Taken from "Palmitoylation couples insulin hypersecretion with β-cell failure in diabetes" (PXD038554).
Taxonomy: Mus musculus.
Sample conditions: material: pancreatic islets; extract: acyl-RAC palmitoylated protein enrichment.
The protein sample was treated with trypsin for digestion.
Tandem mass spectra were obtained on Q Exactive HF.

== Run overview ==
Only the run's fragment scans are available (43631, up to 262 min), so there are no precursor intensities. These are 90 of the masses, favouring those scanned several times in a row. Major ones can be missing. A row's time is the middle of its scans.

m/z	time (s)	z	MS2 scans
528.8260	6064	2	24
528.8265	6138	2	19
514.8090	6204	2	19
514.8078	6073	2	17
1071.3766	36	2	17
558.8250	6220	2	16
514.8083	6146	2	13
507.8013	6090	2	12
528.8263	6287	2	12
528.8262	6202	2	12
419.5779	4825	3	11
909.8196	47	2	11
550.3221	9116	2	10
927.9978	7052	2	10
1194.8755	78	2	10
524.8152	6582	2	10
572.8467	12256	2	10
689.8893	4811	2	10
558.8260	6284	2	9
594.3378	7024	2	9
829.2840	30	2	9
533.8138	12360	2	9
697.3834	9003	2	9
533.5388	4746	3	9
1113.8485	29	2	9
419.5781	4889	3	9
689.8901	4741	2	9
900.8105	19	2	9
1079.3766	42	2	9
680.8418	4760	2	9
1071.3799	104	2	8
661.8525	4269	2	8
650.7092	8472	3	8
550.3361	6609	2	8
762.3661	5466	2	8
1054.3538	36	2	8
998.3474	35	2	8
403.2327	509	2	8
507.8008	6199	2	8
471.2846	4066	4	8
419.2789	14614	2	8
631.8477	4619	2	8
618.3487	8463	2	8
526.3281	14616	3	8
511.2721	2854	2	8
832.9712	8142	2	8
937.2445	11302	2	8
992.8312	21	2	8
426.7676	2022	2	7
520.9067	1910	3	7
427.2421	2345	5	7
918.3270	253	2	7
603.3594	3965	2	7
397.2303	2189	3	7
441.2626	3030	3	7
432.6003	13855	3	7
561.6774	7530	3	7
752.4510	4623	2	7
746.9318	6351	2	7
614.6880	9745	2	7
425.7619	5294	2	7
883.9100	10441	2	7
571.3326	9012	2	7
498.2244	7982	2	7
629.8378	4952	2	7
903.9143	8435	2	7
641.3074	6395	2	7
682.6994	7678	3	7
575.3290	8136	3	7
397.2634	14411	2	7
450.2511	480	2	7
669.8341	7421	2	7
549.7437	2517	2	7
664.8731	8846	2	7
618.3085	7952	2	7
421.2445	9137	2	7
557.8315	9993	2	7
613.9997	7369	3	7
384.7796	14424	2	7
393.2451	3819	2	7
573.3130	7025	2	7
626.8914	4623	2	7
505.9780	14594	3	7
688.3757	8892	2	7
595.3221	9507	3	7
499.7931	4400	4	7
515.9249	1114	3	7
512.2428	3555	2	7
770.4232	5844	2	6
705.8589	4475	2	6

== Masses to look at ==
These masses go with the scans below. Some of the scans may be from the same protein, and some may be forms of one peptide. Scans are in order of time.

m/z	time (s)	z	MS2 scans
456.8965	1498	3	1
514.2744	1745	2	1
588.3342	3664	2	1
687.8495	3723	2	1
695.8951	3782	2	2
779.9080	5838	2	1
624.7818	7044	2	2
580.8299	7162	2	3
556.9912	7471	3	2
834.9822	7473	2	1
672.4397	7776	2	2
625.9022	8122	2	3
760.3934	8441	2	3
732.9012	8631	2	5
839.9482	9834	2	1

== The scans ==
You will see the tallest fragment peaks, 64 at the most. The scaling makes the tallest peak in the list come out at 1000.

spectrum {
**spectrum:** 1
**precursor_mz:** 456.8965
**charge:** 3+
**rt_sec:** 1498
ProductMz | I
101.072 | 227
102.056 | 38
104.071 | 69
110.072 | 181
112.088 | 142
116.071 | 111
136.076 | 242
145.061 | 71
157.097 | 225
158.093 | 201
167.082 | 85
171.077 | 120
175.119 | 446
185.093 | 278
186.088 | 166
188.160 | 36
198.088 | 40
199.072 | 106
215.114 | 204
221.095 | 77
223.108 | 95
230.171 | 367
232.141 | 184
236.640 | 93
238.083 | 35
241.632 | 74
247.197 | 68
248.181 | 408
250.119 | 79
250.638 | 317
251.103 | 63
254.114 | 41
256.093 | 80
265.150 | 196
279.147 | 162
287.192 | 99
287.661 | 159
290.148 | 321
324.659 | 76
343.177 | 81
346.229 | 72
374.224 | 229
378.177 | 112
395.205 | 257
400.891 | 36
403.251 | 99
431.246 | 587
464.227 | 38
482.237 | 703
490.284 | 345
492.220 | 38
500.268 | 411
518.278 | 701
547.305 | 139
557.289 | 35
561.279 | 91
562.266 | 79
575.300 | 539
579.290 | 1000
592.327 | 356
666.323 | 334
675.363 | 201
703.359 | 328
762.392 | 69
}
Annotated peaks: 175.12 -> y1 +R, 232.14 -> y2 +G, 395.21 -> y3 +Y, 482.24 -> y4 +S, 579.29 -> y5 +P, 290.15 -> y5^2, 666.32 -> y6 +S, 287.19 -> b1 +(+229.16)-G, 374.22 -> b2 +S, 431.25 -> b3 +G, 518.28 -> b4 +S, 575.30 -> b5 +G, 703.36 -> b6 +Q, 158.09 -> y1-NH3, 215.11 -> y2-NH3, 378.18 -> y3-NH3, 464.23 -> y4-H2O, 561.28 -> y5-H2O, 562.27 -> y5-NH3, 324.66 -> y6-H2O^2, 500.27 -> b4-H2O, 557.29 -> b5-H2O, 346.23 -> a2, 403.25 -> a3, 490.28 -> a4, 547.31 -> a5, 675.36 -> a6, 145.06 -> int. SG, 157.10 -> int. SP-CO, 167.08 -> int. SP-H2O, 185.09 -> int. SP, 186.09 -> int. GQ, 221.10 -> int. YG, 223.11 -> int. SY-CO, 251.10 -> int. SY, 101.07 -> immonium Q, 112.09 -> immonium R-NH3, 136.08 -> immonium Y, 230.17 -> intact tag
First choice: (+229.16)-GSGSGQSPSYGR
Chance of being right: 99%
Lower-ranked matches: none close

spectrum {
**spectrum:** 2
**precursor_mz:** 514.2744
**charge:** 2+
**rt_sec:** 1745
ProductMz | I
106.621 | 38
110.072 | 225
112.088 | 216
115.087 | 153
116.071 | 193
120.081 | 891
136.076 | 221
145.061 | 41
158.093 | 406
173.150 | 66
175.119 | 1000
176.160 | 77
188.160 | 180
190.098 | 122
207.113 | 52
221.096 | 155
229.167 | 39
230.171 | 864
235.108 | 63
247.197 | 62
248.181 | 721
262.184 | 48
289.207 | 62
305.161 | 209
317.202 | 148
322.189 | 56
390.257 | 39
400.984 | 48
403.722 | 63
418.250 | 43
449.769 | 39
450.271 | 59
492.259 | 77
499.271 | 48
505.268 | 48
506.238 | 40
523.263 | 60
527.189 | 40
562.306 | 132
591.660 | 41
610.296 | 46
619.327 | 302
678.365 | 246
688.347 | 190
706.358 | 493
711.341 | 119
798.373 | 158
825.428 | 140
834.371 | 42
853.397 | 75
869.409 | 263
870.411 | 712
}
Annotated peaks: 175.12 -> y1 +R, 322.19 -> y2 +F, 523.26 -> y5 +GGS, 610.30 -> y6 +S, 711.34 -> y7 +T, 317.20 -> b1 +(+229.16)-S, 418.25 -> b2 +T, 562.31 -> b4 +SG, 619.33 -> b5 +G, 706.36 -> b6 +S, 158.09 -> y1-NH3, 305.16 -> y2-NH3, 506.24 -> y5-NH3, 688.35 -> b6-H2O, 289.21 -> a1, 390.26 -> a2, 678.37 -> a6, 505.27 -> precursor-H2O^2, 145.06 -> int. SG, 207.11 -> int. SF-CO, 235.11 -> int. SF, 112.09 -> immonium R-NH3, 120.08 -> immonium F, 230.17 -> intact tag
First choice: (+229.16)-STSGGSFR
Chance of being right: 99%
Lower-ranked matches: none close

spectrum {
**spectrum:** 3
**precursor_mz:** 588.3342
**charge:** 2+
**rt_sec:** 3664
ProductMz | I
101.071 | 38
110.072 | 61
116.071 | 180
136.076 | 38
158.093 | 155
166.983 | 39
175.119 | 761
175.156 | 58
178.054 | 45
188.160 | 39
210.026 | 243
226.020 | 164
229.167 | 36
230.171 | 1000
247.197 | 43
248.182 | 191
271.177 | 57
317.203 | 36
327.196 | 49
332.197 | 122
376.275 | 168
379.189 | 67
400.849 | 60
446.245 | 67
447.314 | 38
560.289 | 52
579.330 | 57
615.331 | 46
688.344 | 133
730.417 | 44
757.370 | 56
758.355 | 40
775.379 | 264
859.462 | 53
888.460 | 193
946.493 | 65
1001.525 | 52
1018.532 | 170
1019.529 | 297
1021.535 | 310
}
Annotated peaks: 175.12 -> y1 +R, 730.42 -> y6, 859.46 -> y7 +E, 317.20 -> b1 +(+229.16)-S, 446.25 -> b2 +E, 560.29 -> b3 +N, 688.34 -> b4 +Q, 775.38 -> b5 +S, 888.46 -> b6 +L, 158.09 -> y1-NH3, 271.18 -> y2-NH3, 757.37 -> b5-H2O, 758.36 -> b5-NH3, 579.33 -> precursor-H2O^2, 101.07 -> immonium Q, 230.17 -> intact tag
First choice: (+229.16)-SENQSLLR
Chance of being right: 99%
Lower-ranked matches: none close
From: Sarcoplasmic/endoplasmic reticulum calcium ATPase 2 (Atp2a2, O55143) (or a close relative)

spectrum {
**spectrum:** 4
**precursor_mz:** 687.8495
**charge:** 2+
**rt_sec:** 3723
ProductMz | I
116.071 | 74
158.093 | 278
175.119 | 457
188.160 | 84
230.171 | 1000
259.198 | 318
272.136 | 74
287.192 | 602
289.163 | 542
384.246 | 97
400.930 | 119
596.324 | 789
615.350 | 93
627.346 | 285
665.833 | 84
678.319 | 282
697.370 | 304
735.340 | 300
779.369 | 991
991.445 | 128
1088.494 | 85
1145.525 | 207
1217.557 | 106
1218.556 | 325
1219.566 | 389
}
Annotated peaks: 175.12 -> y1 +R, 289.16 -> y3 +GG, 678.32 -> y6 +PYE, 779.37 -> y7 +T, 991.45 -> y9 +PD, 1088.49 -> y10 +P, 287.19 -> b1 +(+229.16)-G, 384.25 -> b2 +P, 596.32 -> b4 +PD, 697.37 -> b5 +T, 158.09 -> y1-NH3, 272.14 -> y3-NH3, 259.20 -> a1, 230.17 -> intact tag
First choice: (+229.16)-GPPDTPYEGGR
Chance of being right: 99%
Lower-ranked matches: none close
From: Ubiquitin-conjugating enzyme E2 K (Ube2k, P61087)

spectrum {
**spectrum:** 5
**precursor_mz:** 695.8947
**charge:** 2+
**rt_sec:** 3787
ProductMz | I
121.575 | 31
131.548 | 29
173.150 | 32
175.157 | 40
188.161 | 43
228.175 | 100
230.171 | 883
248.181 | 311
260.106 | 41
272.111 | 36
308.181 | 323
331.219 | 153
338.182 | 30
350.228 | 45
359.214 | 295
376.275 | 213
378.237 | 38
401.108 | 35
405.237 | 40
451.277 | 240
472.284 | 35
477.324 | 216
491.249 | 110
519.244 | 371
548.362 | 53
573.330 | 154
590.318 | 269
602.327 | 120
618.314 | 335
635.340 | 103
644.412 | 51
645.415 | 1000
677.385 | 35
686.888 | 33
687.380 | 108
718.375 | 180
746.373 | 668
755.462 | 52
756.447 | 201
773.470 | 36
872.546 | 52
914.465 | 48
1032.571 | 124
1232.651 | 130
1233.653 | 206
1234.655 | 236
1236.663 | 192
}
Annotated peaks: 376.28 -> y1 +K(+229.16), 477.32 -> y2 +T, 548.36 -> y3 +A, 645.42 -> y4 +P, 773.47 -> y5 +Q, 872.55 -> y6 +V, 1032.57 -> y7 +C(+57.02), 359.21 -> b1 +(+229.16)-E, 519.24 -> b2 +C(+57.02), 618.31 -> b3 +V, 746.37 -> b4 +Q, 914.47 -> b6 +PA, 755.46 -> y5-H2O, 756.45 -> y5-NH3, 378.24 -> y5-H2O^2, 331.22 -> a1, 491.25 -> a2, 590.32 -> a3, 718.38 -> a4, 686.89 -> precursor-H2O^2, 687.38 -> precursor-NH3^2, 260.11 -> int. C(+57.02)V, 230.17 -> intact tag
First choice: (+229.16)-EC(+57.02)VQPATK(+229.16)
Chance of being right: 99%
Lower-ranked matches: none close
From: Sarcoplasmic/endoplasmic reticulum calcium ATPase 2 (Atp2a2, O55143)

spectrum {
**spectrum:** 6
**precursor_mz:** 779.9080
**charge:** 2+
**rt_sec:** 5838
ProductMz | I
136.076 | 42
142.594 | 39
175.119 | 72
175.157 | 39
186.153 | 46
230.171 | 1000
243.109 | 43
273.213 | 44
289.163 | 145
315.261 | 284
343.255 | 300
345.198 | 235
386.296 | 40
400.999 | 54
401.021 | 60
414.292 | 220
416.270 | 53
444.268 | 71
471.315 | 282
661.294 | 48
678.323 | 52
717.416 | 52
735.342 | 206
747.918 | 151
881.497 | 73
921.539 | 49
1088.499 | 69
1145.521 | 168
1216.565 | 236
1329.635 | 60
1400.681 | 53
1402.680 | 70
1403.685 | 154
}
Against scan 4, this peptide measures about 184.12 Da heavier. The peaks in common include scan 4's y1, y3, y6 and y10. Shifted by that mass: that scan's b1 to 471.32 (b3 here), b5 to 881.50 (b7 here).
Annotated peaks: 175.12 -> y1 +R, 289.16 -> y3 +GG, 678.32 -> y6 +PYE, 1088.50 -> y10, 1145.52 -> y11 +G, 1216.57 -> y12 +A, 343.26 -> b1 +(+229.16)-I, 414.29 -> b2 +A, 471.32 -> b3 +G, 881.50 -> b7, 661.29 -> y6-NH3, 315.26 -> a1, 386.30 -> a2, 136.08 -> immonium Y, 230.17 -> intact tag
First choice: (+229.16)-IAGPPDTPYEGGR
Chance of being right: 99%
Lower-ranked matches: none close
From: Ubiquitin-conjugating enzyme E2 K (Ube2k, P61087)

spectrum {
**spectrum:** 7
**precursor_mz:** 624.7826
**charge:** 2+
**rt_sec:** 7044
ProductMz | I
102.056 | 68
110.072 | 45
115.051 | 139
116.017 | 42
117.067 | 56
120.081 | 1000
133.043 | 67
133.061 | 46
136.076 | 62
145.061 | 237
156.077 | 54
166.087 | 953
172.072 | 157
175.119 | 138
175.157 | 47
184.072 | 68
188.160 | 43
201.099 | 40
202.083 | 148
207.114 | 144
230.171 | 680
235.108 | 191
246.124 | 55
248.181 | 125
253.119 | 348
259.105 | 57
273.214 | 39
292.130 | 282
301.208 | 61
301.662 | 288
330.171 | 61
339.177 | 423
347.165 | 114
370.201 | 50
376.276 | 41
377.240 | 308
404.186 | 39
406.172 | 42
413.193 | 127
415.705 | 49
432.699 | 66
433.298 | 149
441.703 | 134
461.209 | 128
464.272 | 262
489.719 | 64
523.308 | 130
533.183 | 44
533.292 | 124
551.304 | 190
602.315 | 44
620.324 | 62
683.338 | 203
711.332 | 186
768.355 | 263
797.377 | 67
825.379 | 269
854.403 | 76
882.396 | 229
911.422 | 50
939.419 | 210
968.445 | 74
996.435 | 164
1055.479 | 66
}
Annotated peaks: 166.09 -> y1 +F, 253.12 -> y2 +S, 377.24 -> b1 +(+229.16)-F, 464.27 -> b2 +S, 551.30 -> b3 +S, 711.33 -> b4 +C(+57.02), 768.36 -> b5 +G, 825.38 -> b6 +G, 882.40 -> b7 +G, 939.42 -> b8 +G, 996.44 -> b9 +G, 235.11 -> y2-H2O, 292.13 -> y3-H2O, 406.17 -> y5-H2O, 533.29 -> b3-H2O, 523.31 -> a3, 683.34 -> a4, 797.38 -> a6, 854.40 -> a7, 911.42 -> a8, 968.45 -> a9, 115.05 -> int. GG, 117.07 -> int. GS-CO, 145.06 -> int. GS, 172.07 -> int. GGG, 184.07 -> int. GGS-H2O, 202.08 -> int. GGS, 259.11 -> int. GGGS, 120.08 -> immonium F, 133.04 -> immonium C(cam), 230.17 -> intact tag
First choice: (+229.16)-FSSC(+57.02)GGGGGSF
Chance of being right: 99%
Lower-ranked matches: none close

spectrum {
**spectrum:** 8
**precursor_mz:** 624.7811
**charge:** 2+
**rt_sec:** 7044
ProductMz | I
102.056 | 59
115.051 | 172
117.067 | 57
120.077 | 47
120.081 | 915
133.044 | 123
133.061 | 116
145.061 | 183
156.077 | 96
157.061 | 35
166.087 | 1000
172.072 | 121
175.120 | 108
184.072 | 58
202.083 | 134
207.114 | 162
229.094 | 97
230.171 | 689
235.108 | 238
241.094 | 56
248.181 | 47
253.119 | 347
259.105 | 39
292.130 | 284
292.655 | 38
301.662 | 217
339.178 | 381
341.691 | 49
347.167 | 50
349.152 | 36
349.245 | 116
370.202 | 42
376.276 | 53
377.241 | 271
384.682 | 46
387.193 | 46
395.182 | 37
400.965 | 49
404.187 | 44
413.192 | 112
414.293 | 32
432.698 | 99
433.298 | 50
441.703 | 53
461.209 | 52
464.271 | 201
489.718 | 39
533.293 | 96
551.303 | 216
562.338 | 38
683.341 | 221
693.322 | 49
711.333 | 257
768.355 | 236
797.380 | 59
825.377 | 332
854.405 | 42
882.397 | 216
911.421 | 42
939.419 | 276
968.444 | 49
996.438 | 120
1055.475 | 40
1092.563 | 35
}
Same precursor as scan 7 and at about the same time. Shared peaks include scan 7's b4, b5, b6, b7, b8, b9, y1 and y2.
Annotated peaks: 166.09 -> y1 +F, 253.12 -> y2 +S, 377.24 -> b1 +(+229.16)-F, 464.27 -> b2 +S, 551.30 -> b3 +S, 711.33 -> b4 +C(+57.02), 768.36 -> b5 +G, 825.38 -> b6 +G, 882.40 -> b7 +G, 939.42 -> b8 +G, 996.44 -> b9 +G, 235.11 -> y2-H2O, 292.13 -> y3-H2O, 349.15 -> y4-H2O, 533.29 -> b3-H2O, 693.32 -> b4-H2O, 349.25 -> a1, 683.34 -> a4, 797.38 -> a6, 854.41 -> a7, 911.42 -> a8, 968.44 -> a9, 115.05 -> int. GG, 117.07 -> int. GS-CO, 145.06 -> int. GS, 172.07 -> int. GGG, 184.07 -> int. GGS-H2O, 202.08 -> int. GGS, 229.09 -> int. GGGG, 259.11 -> int. GGGS, 120.08 -> immonium F, 133.04 -> immonium C(cam), 230.17 -> intact tag
First choice: (+229.16)-FSSC(+57.02)GGGGGSF
Chance of being right: 99%
Lower-ranked matches: none close

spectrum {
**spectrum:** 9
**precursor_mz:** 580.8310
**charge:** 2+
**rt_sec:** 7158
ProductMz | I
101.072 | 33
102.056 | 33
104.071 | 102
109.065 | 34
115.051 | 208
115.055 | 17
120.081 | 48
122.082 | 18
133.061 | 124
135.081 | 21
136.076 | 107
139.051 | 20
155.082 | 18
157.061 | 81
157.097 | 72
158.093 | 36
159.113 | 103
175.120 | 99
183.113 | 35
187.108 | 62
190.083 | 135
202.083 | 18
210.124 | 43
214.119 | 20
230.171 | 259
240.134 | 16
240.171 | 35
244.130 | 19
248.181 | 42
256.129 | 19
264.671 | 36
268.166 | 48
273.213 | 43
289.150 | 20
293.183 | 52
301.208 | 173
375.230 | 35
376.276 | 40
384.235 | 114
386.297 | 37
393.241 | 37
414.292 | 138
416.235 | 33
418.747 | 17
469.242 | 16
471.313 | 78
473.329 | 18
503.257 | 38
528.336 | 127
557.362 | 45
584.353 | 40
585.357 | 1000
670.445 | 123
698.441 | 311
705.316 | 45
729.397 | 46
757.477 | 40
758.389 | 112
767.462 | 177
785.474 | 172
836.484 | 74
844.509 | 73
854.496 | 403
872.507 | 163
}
Annotated peaks: 133.06 -> y2 +GG, 190.08 -> y3 +G, 289.15 -> y4 +V, 301.21 -> b1 +(+229.16)-A, 414.29 -> b2 +I, 471.31 -> b3 +G, 528.34 -> b4 +G, 585.36 -> b5 +G, 698.44 -> b6 +L, 785.47 -> b7 +S, 872.51 -> b8 +S, 115.05 -> y2-H2O, 767.46 -> b7-H2O, 854.50 -> b8-H2O, 273.21 -> a1, 386.30 -> a2, 557.36 -> a5, 670.45 -> a6, 757.48 -> a7, 844.51 -> a8, 157.10 -> int. VG, 159.11 -> int. SV-CO, 187.11 -> int. SV, 214.12 -> int. VGG, 244.13 -> int. SVG, 230.17 -> intact tag
First choice: (+229.16)-AIGGGLSSVGGG
Chance of being right: 99%
Lower-ranked matches: none close

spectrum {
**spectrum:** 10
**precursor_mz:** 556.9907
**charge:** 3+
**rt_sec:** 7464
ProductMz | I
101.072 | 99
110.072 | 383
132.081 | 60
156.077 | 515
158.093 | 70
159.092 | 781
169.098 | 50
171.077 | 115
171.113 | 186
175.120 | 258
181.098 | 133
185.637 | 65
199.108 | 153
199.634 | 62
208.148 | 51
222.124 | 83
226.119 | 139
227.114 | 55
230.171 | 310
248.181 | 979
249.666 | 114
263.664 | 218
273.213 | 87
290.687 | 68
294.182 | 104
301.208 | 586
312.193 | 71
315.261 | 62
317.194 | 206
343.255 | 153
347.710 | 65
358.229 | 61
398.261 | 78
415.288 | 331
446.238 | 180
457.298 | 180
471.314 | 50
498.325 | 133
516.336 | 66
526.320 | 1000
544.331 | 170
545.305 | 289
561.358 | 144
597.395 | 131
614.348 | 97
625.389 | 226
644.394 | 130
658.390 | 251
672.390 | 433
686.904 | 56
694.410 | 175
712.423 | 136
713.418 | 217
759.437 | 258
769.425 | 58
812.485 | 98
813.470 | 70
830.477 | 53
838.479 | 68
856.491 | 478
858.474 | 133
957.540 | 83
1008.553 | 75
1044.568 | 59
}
Annotated peaks: 175.12 -> y1 +R, 317.19 -> y3 +AA, 446.24 -> y4 +E, 545.31 -> y5 +V, 658.39 -> y6 +L, 759.44 -> y7 +T, 856.49 -> y8 +P, 957.54 -> y9 +T, 1044.57 -> y10 +S, 301.21 -> b1 +(+229.16)-A, 398.26 -> b2 +P, 526.32 -> b3 +Q, 625.39 -> b4 +V, 712.42 -> b5 +S, 813.47 -> b6 +T, 158.09 -> y1-NH3, 838.48 -> y8-H2O, 694.41 -> b5-H2O, 273.21 -> a1, 498.33 -> a3, 597.40 -> a4, 294.18 -> int. PTL-H2O, 312.19 -> int. PTL, 101.07 -> immonium Q, 230.17 -> intact tag
First choice: (+229.16)-APQVSTPTLVEAAR
Chance of being right: 99%
Lower-ranked matches: none close
From: Albumin (Alb, P07724)

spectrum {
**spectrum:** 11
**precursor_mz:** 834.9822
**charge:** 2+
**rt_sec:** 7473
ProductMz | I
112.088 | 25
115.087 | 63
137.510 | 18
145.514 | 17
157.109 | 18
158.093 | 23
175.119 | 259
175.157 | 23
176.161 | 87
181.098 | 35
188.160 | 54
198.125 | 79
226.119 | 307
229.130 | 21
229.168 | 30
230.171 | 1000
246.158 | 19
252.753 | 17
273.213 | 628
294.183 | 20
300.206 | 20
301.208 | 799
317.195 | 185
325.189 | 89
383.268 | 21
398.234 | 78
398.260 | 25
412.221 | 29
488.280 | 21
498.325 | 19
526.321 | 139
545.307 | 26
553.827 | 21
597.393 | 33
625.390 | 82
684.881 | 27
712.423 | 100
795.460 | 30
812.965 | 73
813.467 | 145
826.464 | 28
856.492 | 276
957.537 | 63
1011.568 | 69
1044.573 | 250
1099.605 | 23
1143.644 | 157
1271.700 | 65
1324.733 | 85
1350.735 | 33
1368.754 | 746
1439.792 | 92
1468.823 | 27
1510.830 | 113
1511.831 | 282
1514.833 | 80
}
Same neutral mass as scan 10, in a different charge state and at about the same time. Recurring here: scan 10's b5, b6, y1, y3, y5, y8, y9 and y10.
Annotated peaks: 175.12 -> y1 +R, 246.16 -> y2 +A, 317.20 -> y3 +A, 545.31 -> y5 +VE, 856.49 -> y8 +PTL, 957.54 -> y9 +T, 1044.57 -> y10 +S, 1143.64 -> y11 +V, 1271.70 -> y12 +Q, 1368.75 -> y13 +P, 684.88 -> y13^2, 301.21 -> b1 +(+229.16)-A, 398.26 -> b2 +P, 526.32 -> b3 +Q, 625.39 -> b4 +V, 712.42 -> b5 +S, 813.47 -> b6 +T, 1011.57 -> b8 +PT, 157.11 -> y1-H2O, 158.09 -> y1-NH3, 229.13 -> y2-NH3, 1350.74 -> y13-H2O, 795.46 -> b6-H2O, 273.21 -> a1, 498.33 -> a3, 597.39 -> a4, 826.46 -> precursor-NH3^2, 198.13 -> int. PQ-CO, 226.12 -> int. PQ, 325.19 -> int. PQV, 412.22 -> int. PQVS, 112.09 -> immonium R-NH3, 230.17 -> intact tag
First choice: (+229.16)-APQVSTPTLVEAAR
Chance of being right: 99%
Lower-ranked matches: none close
From: Albumin (Alb, P07724)

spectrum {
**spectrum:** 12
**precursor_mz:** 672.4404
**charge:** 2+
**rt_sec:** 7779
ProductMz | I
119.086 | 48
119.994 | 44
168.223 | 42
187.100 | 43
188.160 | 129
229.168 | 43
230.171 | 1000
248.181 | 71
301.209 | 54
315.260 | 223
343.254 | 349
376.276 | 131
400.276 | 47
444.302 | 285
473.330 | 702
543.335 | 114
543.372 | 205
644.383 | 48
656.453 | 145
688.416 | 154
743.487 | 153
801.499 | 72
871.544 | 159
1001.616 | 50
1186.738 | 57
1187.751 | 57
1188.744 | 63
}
Annotated peaks: 376.28 -> y1 +K(+229.16), 473.33 -> y2 +P, 688.42 -> y4 +SQ, 801.50 -> y5 +L, 1001.62 -> y7 +TV, 343.25 -> b1 +(+229.16)-L, 444.30 -> b2 +T, 543.37 -> b3 +V, 656.45 -> b4 +L, 743.49 -> b5 +S, 871.54 -> b6 +Q, 315.26 -> a1, 230.17 -> intact tag
First choice: (+229.16)-LTVLSQPK(+229.16)
Chance of being right: 99%
Lower-ranked matches: none close
From: Igl protein (Igl, Q99M11)

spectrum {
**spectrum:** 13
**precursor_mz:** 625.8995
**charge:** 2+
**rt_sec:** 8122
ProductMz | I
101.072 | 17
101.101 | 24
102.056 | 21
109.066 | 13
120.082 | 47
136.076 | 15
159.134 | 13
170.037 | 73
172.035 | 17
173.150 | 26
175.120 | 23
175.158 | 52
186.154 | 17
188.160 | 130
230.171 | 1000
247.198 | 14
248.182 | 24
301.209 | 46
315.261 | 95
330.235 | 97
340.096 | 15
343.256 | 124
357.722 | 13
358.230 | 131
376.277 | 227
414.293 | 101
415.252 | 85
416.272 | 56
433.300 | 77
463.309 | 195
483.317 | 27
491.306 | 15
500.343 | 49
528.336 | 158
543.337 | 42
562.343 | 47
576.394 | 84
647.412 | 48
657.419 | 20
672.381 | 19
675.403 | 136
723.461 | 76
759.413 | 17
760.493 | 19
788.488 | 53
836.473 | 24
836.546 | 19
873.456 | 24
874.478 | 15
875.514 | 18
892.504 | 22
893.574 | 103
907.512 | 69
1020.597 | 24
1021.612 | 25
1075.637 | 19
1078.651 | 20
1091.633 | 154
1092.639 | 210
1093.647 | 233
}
Annotated peaks: 376.28 -> y1 +K(+229.16), 463.31 -> y2 +S, 576.39 -> y3 +L, 723.46 -> y4 +F, 836.55 -> y5 +L, 893.57 -> y6 +G, 358.23 -> b1 +(+229.16)-Q, 415.25 -> b2 +G, 528.34 -> b3 +L, 675.40 -> b4 +F, 788.49 -> b5 +L, 875.51 -> b6 +S, 330.24 -> a1, 500.34 -> a3, 647.41 -> a4, 760.49 -> a5, 101.07 -> immonium Q, 120.08 -> immonium F, 230.17 -> intact tag
First choice: (+229.16)-QGLFLSK(+229.16)
Chance of being right: 50%
Lower-ranked matches: (+229.16)-QGLFISK(+229.16) - 50%
The I/L forms fit the peaks equally well.
From: Serpin B6 (Serpinb6, Q60854) (or a close relative)

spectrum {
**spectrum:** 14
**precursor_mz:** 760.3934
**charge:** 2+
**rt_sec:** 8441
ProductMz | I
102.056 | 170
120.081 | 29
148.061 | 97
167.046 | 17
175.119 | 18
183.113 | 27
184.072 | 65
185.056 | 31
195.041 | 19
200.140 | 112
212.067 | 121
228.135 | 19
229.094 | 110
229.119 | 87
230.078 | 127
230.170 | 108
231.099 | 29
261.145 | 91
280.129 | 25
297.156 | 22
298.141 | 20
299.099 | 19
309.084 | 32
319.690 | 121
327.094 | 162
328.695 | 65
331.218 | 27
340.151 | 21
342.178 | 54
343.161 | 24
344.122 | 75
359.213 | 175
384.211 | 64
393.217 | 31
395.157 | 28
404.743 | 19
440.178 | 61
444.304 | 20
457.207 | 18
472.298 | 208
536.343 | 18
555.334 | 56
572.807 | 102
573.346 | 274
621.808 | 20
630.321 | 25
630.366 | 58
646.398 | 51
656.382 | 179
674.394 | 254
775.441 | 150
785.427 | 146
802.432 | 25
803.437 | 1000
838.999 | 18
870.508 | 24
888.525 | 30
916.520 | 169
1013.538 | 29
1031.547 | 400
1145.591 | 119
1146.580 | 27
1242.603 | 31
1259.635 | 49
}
Annotated peaks: 148.06 -> y1 +E, 261.15 -> y2 +I, 359.21 -> b1 +(+229.16)-E, 472.30 -> b2 +L, 573.35 -> b3 +T, 674.39 -> b4 +T, 803.44 -> b5 +E, 916.52 -> b6 +I, 1031.55 -> b7 +D, 1145.59 -> b8 +N, 1259.64 -> b9 +N, 555.33 -> b3-H2O, 656.38 -> b4-H2O, 785.43 -> b5-H2O, 1013.54 -> b7-H2O, 1242.60 -> b9-NH3, 331.22 -> a1, 444.30 -> a2, 646.40 -> a4, 775.44 -> a5, 888.53 -> a6, 200.14 -> int. NI-CO, 228.14 -> int. NI, 229.09 -> int. NN, 229.12 -> int. ID, 230.08 -> int. DN, 231.10 -> int. TE, 342.18 -> int. NNI, 343.16 -> int. IDN, 344.12 -> int. DNN, 457.21 -> int. IDNN, 102.06 -> immonium E, 230.17 -> intact tag
First choice: (+229.16)-ELTTEIDNNIE
Chance of being right: 99%
Lower-ranked matches: none close

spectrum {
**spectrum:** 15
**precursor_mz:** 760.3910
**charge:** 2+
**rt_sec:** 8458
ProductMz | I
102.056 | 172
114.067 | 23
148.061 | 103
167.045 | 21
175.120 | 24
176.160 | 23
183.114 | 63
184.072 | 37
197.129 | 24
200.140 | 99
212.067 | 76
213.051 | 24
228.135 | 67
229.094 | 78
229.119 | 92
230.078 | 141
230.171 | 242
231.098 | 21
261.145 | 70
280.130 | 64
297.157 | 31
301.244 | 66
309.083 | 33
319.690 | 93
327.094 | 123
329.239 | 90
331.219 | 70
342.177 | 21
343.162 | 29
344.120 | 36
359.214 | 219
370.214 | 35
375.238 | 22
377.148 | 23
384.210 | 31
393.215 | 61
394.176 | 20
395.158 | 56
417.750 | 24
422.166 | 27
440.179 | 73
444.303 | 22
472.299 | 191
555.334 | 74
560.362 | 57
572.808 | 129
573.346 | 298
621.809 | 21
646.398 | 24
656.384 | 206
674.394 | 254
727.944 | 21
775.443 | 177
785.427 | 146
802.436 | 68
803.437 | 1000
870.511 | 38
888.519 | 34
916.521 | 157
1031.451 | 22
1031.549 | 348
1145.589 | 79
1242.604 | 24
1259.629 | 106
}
The same precursor as scan 14 and at about the same time. Recurring here: that scan's b4, b5, b6, b7, b8, b9, y1 and y2.
Annotated peaks: 148.06 -> y1 +E, 261.15 -> y2 +I, 359.21 -> b1 +(+229.16)-E, 472.30 -> b2 +L, 573.35 -> b3 +T, 674.39 -> b4 +T, 803.44 -> b5 +E, 916.52 -> b6 +I, 1031.55 -> b7 +D, 1145.59 -> b8 +N, 1259.63 -> b9 +N, 1031.45 -> y9-NH3, 555.33 -> b3-H2O, 656.38 -> b4-H2O, 785.43 -> b5-H2O, 1242.60 -> b9-NH3, 331.22 -> a1, 444.30 -> a2, 646.40 -> a4, 775.44 -> a5, 200.14 -> int. NI-CO, 228.14 -> int. NI, 229.09 -> int. NN, 229.12 -> int. ID, 230.08 -> int. DN, 231.10 -> int. TE, 342.18 -> int. NNI, 343.16 -> int. IDN, 344.12 -> int. DNN, 102.06 -> immonium E, 230.17 -> intact tag
First choice: (+229.16)-ELTTEIDNNIE
Chance of being right: 99%
Lower-ranked matches: none close

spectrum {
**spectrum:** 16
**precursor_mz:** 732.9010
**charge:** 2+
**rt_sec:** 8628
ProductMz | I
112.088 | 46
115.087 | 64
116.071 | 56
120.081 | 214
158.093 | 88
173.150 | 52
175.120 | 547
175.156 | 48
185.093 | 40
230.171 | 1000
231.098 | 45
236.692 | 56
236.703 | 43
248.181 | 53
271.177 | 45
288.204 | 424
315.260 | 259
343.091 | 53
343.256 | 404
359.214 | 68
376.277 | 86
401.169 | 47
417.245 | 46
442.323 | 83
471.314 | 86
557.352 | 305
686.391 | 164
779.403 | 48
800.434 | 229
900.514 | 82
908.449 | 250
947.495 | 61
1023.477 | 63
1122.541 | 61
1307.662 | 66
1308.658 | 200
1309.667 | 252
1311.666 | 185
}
Annotated peaks: 175.12 -> y1 +R, 288.20 -> y2 +L, 417.25 -> y3 +E, 779.40 -> y6 +NFT, 908.45 -> y7 +E, 1023.48 -> y8 +D, 1122.54 -> y9 +V, 343.26 -> b1 +(+229.16)-L, 442.32 -> b2 +V, 557.35 -> b3 +D, 686.39 -> b4 +E, 800.43 -> b5 +N, 947.50 -> b6 +F, 158.09 -> y1-NH3, 271.18 -> y2-NH3, 315.26 -> a1, 231.10 -> int. TE, 112.09 -> immonium R-NH3, 120.08 -> immonium F, 230.17 -> intact tag
First choice: (+229.16)-LVDENFTELR
Chance of being right: 99%
Lower-ranked matches: none close
From: Ubiquitin-conjugating enzyme E2 K (Ube2k, P61087)

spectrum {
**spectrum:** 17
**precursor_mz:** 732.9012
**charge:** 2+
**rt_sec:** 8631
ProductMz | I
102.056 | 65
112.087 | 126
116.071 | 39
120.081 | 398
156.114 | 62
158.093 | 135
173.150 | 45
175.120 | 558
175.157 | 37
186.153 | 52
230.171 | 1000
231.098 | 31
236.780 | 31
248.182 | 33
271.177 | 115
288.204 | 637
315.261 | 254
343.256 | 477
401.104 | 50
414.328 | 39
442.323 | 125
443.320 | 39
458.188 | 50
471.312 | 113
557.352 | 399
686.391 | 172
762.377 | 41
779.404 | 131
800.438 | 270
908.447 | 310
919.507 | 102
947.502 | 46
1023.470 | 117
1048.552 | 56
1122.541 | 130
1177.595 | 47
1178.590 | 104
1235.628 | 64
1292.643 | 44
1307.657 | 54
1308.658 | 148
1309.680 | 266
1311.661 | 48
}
Same precursor as scan 16 and at about the same time. Shared peaks include that scan's b5, b6, y1, y2, y6, y7, y8 and y9.
Annotated peaks: 175.12 -> y1 +R, 288.20 -> y2 +L, 779.40 -> y6, 908.45 -> y7 +E, 1023.47 -> y8 +D, 1122.54 -> y9 +V, 343.26 -> b1 +(+229.16)-L, 442.32 -> b2 +V, 557.35 -> b3 +D, 686.39 -> b4 +E, 800.44 -> b5 +N, 947.50 -> b6 +F, 1048.55 -> b7 +T, 1177.60 -> b8 +E, 158.09 -> y1-NH3, 271.18 -> y2-NH3, 762.38 -> y6-NH3, 315.26 -> a1, 414.33 -> a2, 919.51 -> a6, 231.10 -> int. TE, 458.19 -> int. VDEN, 102.06 -> immonium E, 112.09 -> immonium R-NH3, 120.08 -> immonium F, 230.17 -> intact tag
First choice: (+229.16)-LVDENFTELR
Chance of being right: 99%
Lower-ranked matches: none close
From: Ubiquitin-conjugating enzyme E2 K (Ube2k, P61087)

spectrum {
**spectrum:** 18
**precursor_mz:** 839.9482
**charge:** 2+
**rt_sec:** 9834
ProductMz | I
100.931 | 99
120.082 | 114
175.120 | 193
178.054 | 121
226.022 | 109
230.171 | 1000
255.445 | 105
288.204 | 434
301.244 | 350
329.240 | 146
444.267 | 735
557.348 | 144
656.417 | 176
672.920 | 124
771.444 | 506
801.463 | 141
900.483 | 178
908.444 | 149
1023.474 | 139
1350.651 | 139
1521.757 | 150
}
Relative to scan 17, the neutral mass is about 214.09 Da heavier. Recurring here: that scan's y1, y2, y7 and y8. Moved by the same mass: scan 17's b1 to 557.35 (b3 here), b2 to 656.42 (b4 here), b3 to 771.44 (b5 here), b4 to 900.48 (b6 here).
Annotated peaks: 175.12 -> y1 +R, 288.20 -> y2 +L, 908.44 -> y7, 1023.47 -> y8 +D, 1350.65 -> y11 +DLV, 329.24 -> b1 +(+229.16)-V, 444.27 -> b2 +D, 557.35 -> b3 +L, 656.42 -> b4 +V, 771.44 -> b5 +D, 900.48 -> b6 +E, 301.24 -> a1, 120.08 -> immonium F, 230.17 -> intact tag
First choice: (+229.16)-VDLVDENFTELR
Chance of being right: 99%
Lower-ranked matches: none close
From: Ubiquitin-conjugating enzyme E2 K (Ube2k, P61087)

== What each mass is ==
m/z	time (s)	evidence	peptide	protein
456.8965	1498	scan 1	(+229.16)-GSGSGQSPSYGR	-
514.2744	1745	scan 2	(+229.16)-STSGGSFR	-
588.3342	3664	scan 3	(+229.16)-SENQSLLR	Atp2a2 (or a close relative)
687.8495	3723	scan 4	(+229.16)-GPPDTPYEGGR	Ube2k
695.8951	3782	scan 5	(+229.16)-EC(+57.02)VQPATK(+229.16)	Atp2a2
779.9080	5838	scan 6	(+229.16)-IAGPPDTPYEGGR	Ube2k
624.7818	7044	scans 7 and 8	(+229.16)-FSSC(+57.02)GGGGGSF	-
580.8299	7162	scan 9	(+229.16)-AIGGGLSSVGGG	-
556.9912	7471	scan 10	(+229.16)-APQVSTPTLVEAAR	Alb
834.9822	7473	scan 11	(+229.16)-APQVSTPTLVEAAR	Alb
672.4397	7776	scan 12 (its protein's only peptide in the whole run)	(+229.16)-LTVLSQPK(+229.16)	Igl (rests on one peptide)
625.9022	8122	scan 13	(+229.16)-QGLFLSK(+229.16) (I or L uncertain)	Serpinb6 (or a close relative)
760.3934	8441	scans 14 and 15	(+229.16)-ELTTEIDNNIE	-
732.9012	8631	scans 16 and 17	(+229.16)-LVDENFTELR	Ube2k
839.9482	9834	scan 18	(+229.16)-VDLVDENFTELR	Ube2k

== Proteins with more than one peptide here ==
- Scans 3 and 5: 2 peptides of Sarcoplasmic/endoplasmic reticulum calcium ATPase 2 (Atp2a2, O55143). These scans cover residues 916-923 and 997-1004 of its 1044 residues. 1 of the peptides could also come from a close relative.
- Scans 4, 6, 16, 17 and 18: 4 peptides of Ubiquitin-conjugating enzyme E2 K (Ube2k, P61087). These scans cover residues 29-40 and 43-55 of its 200 residues.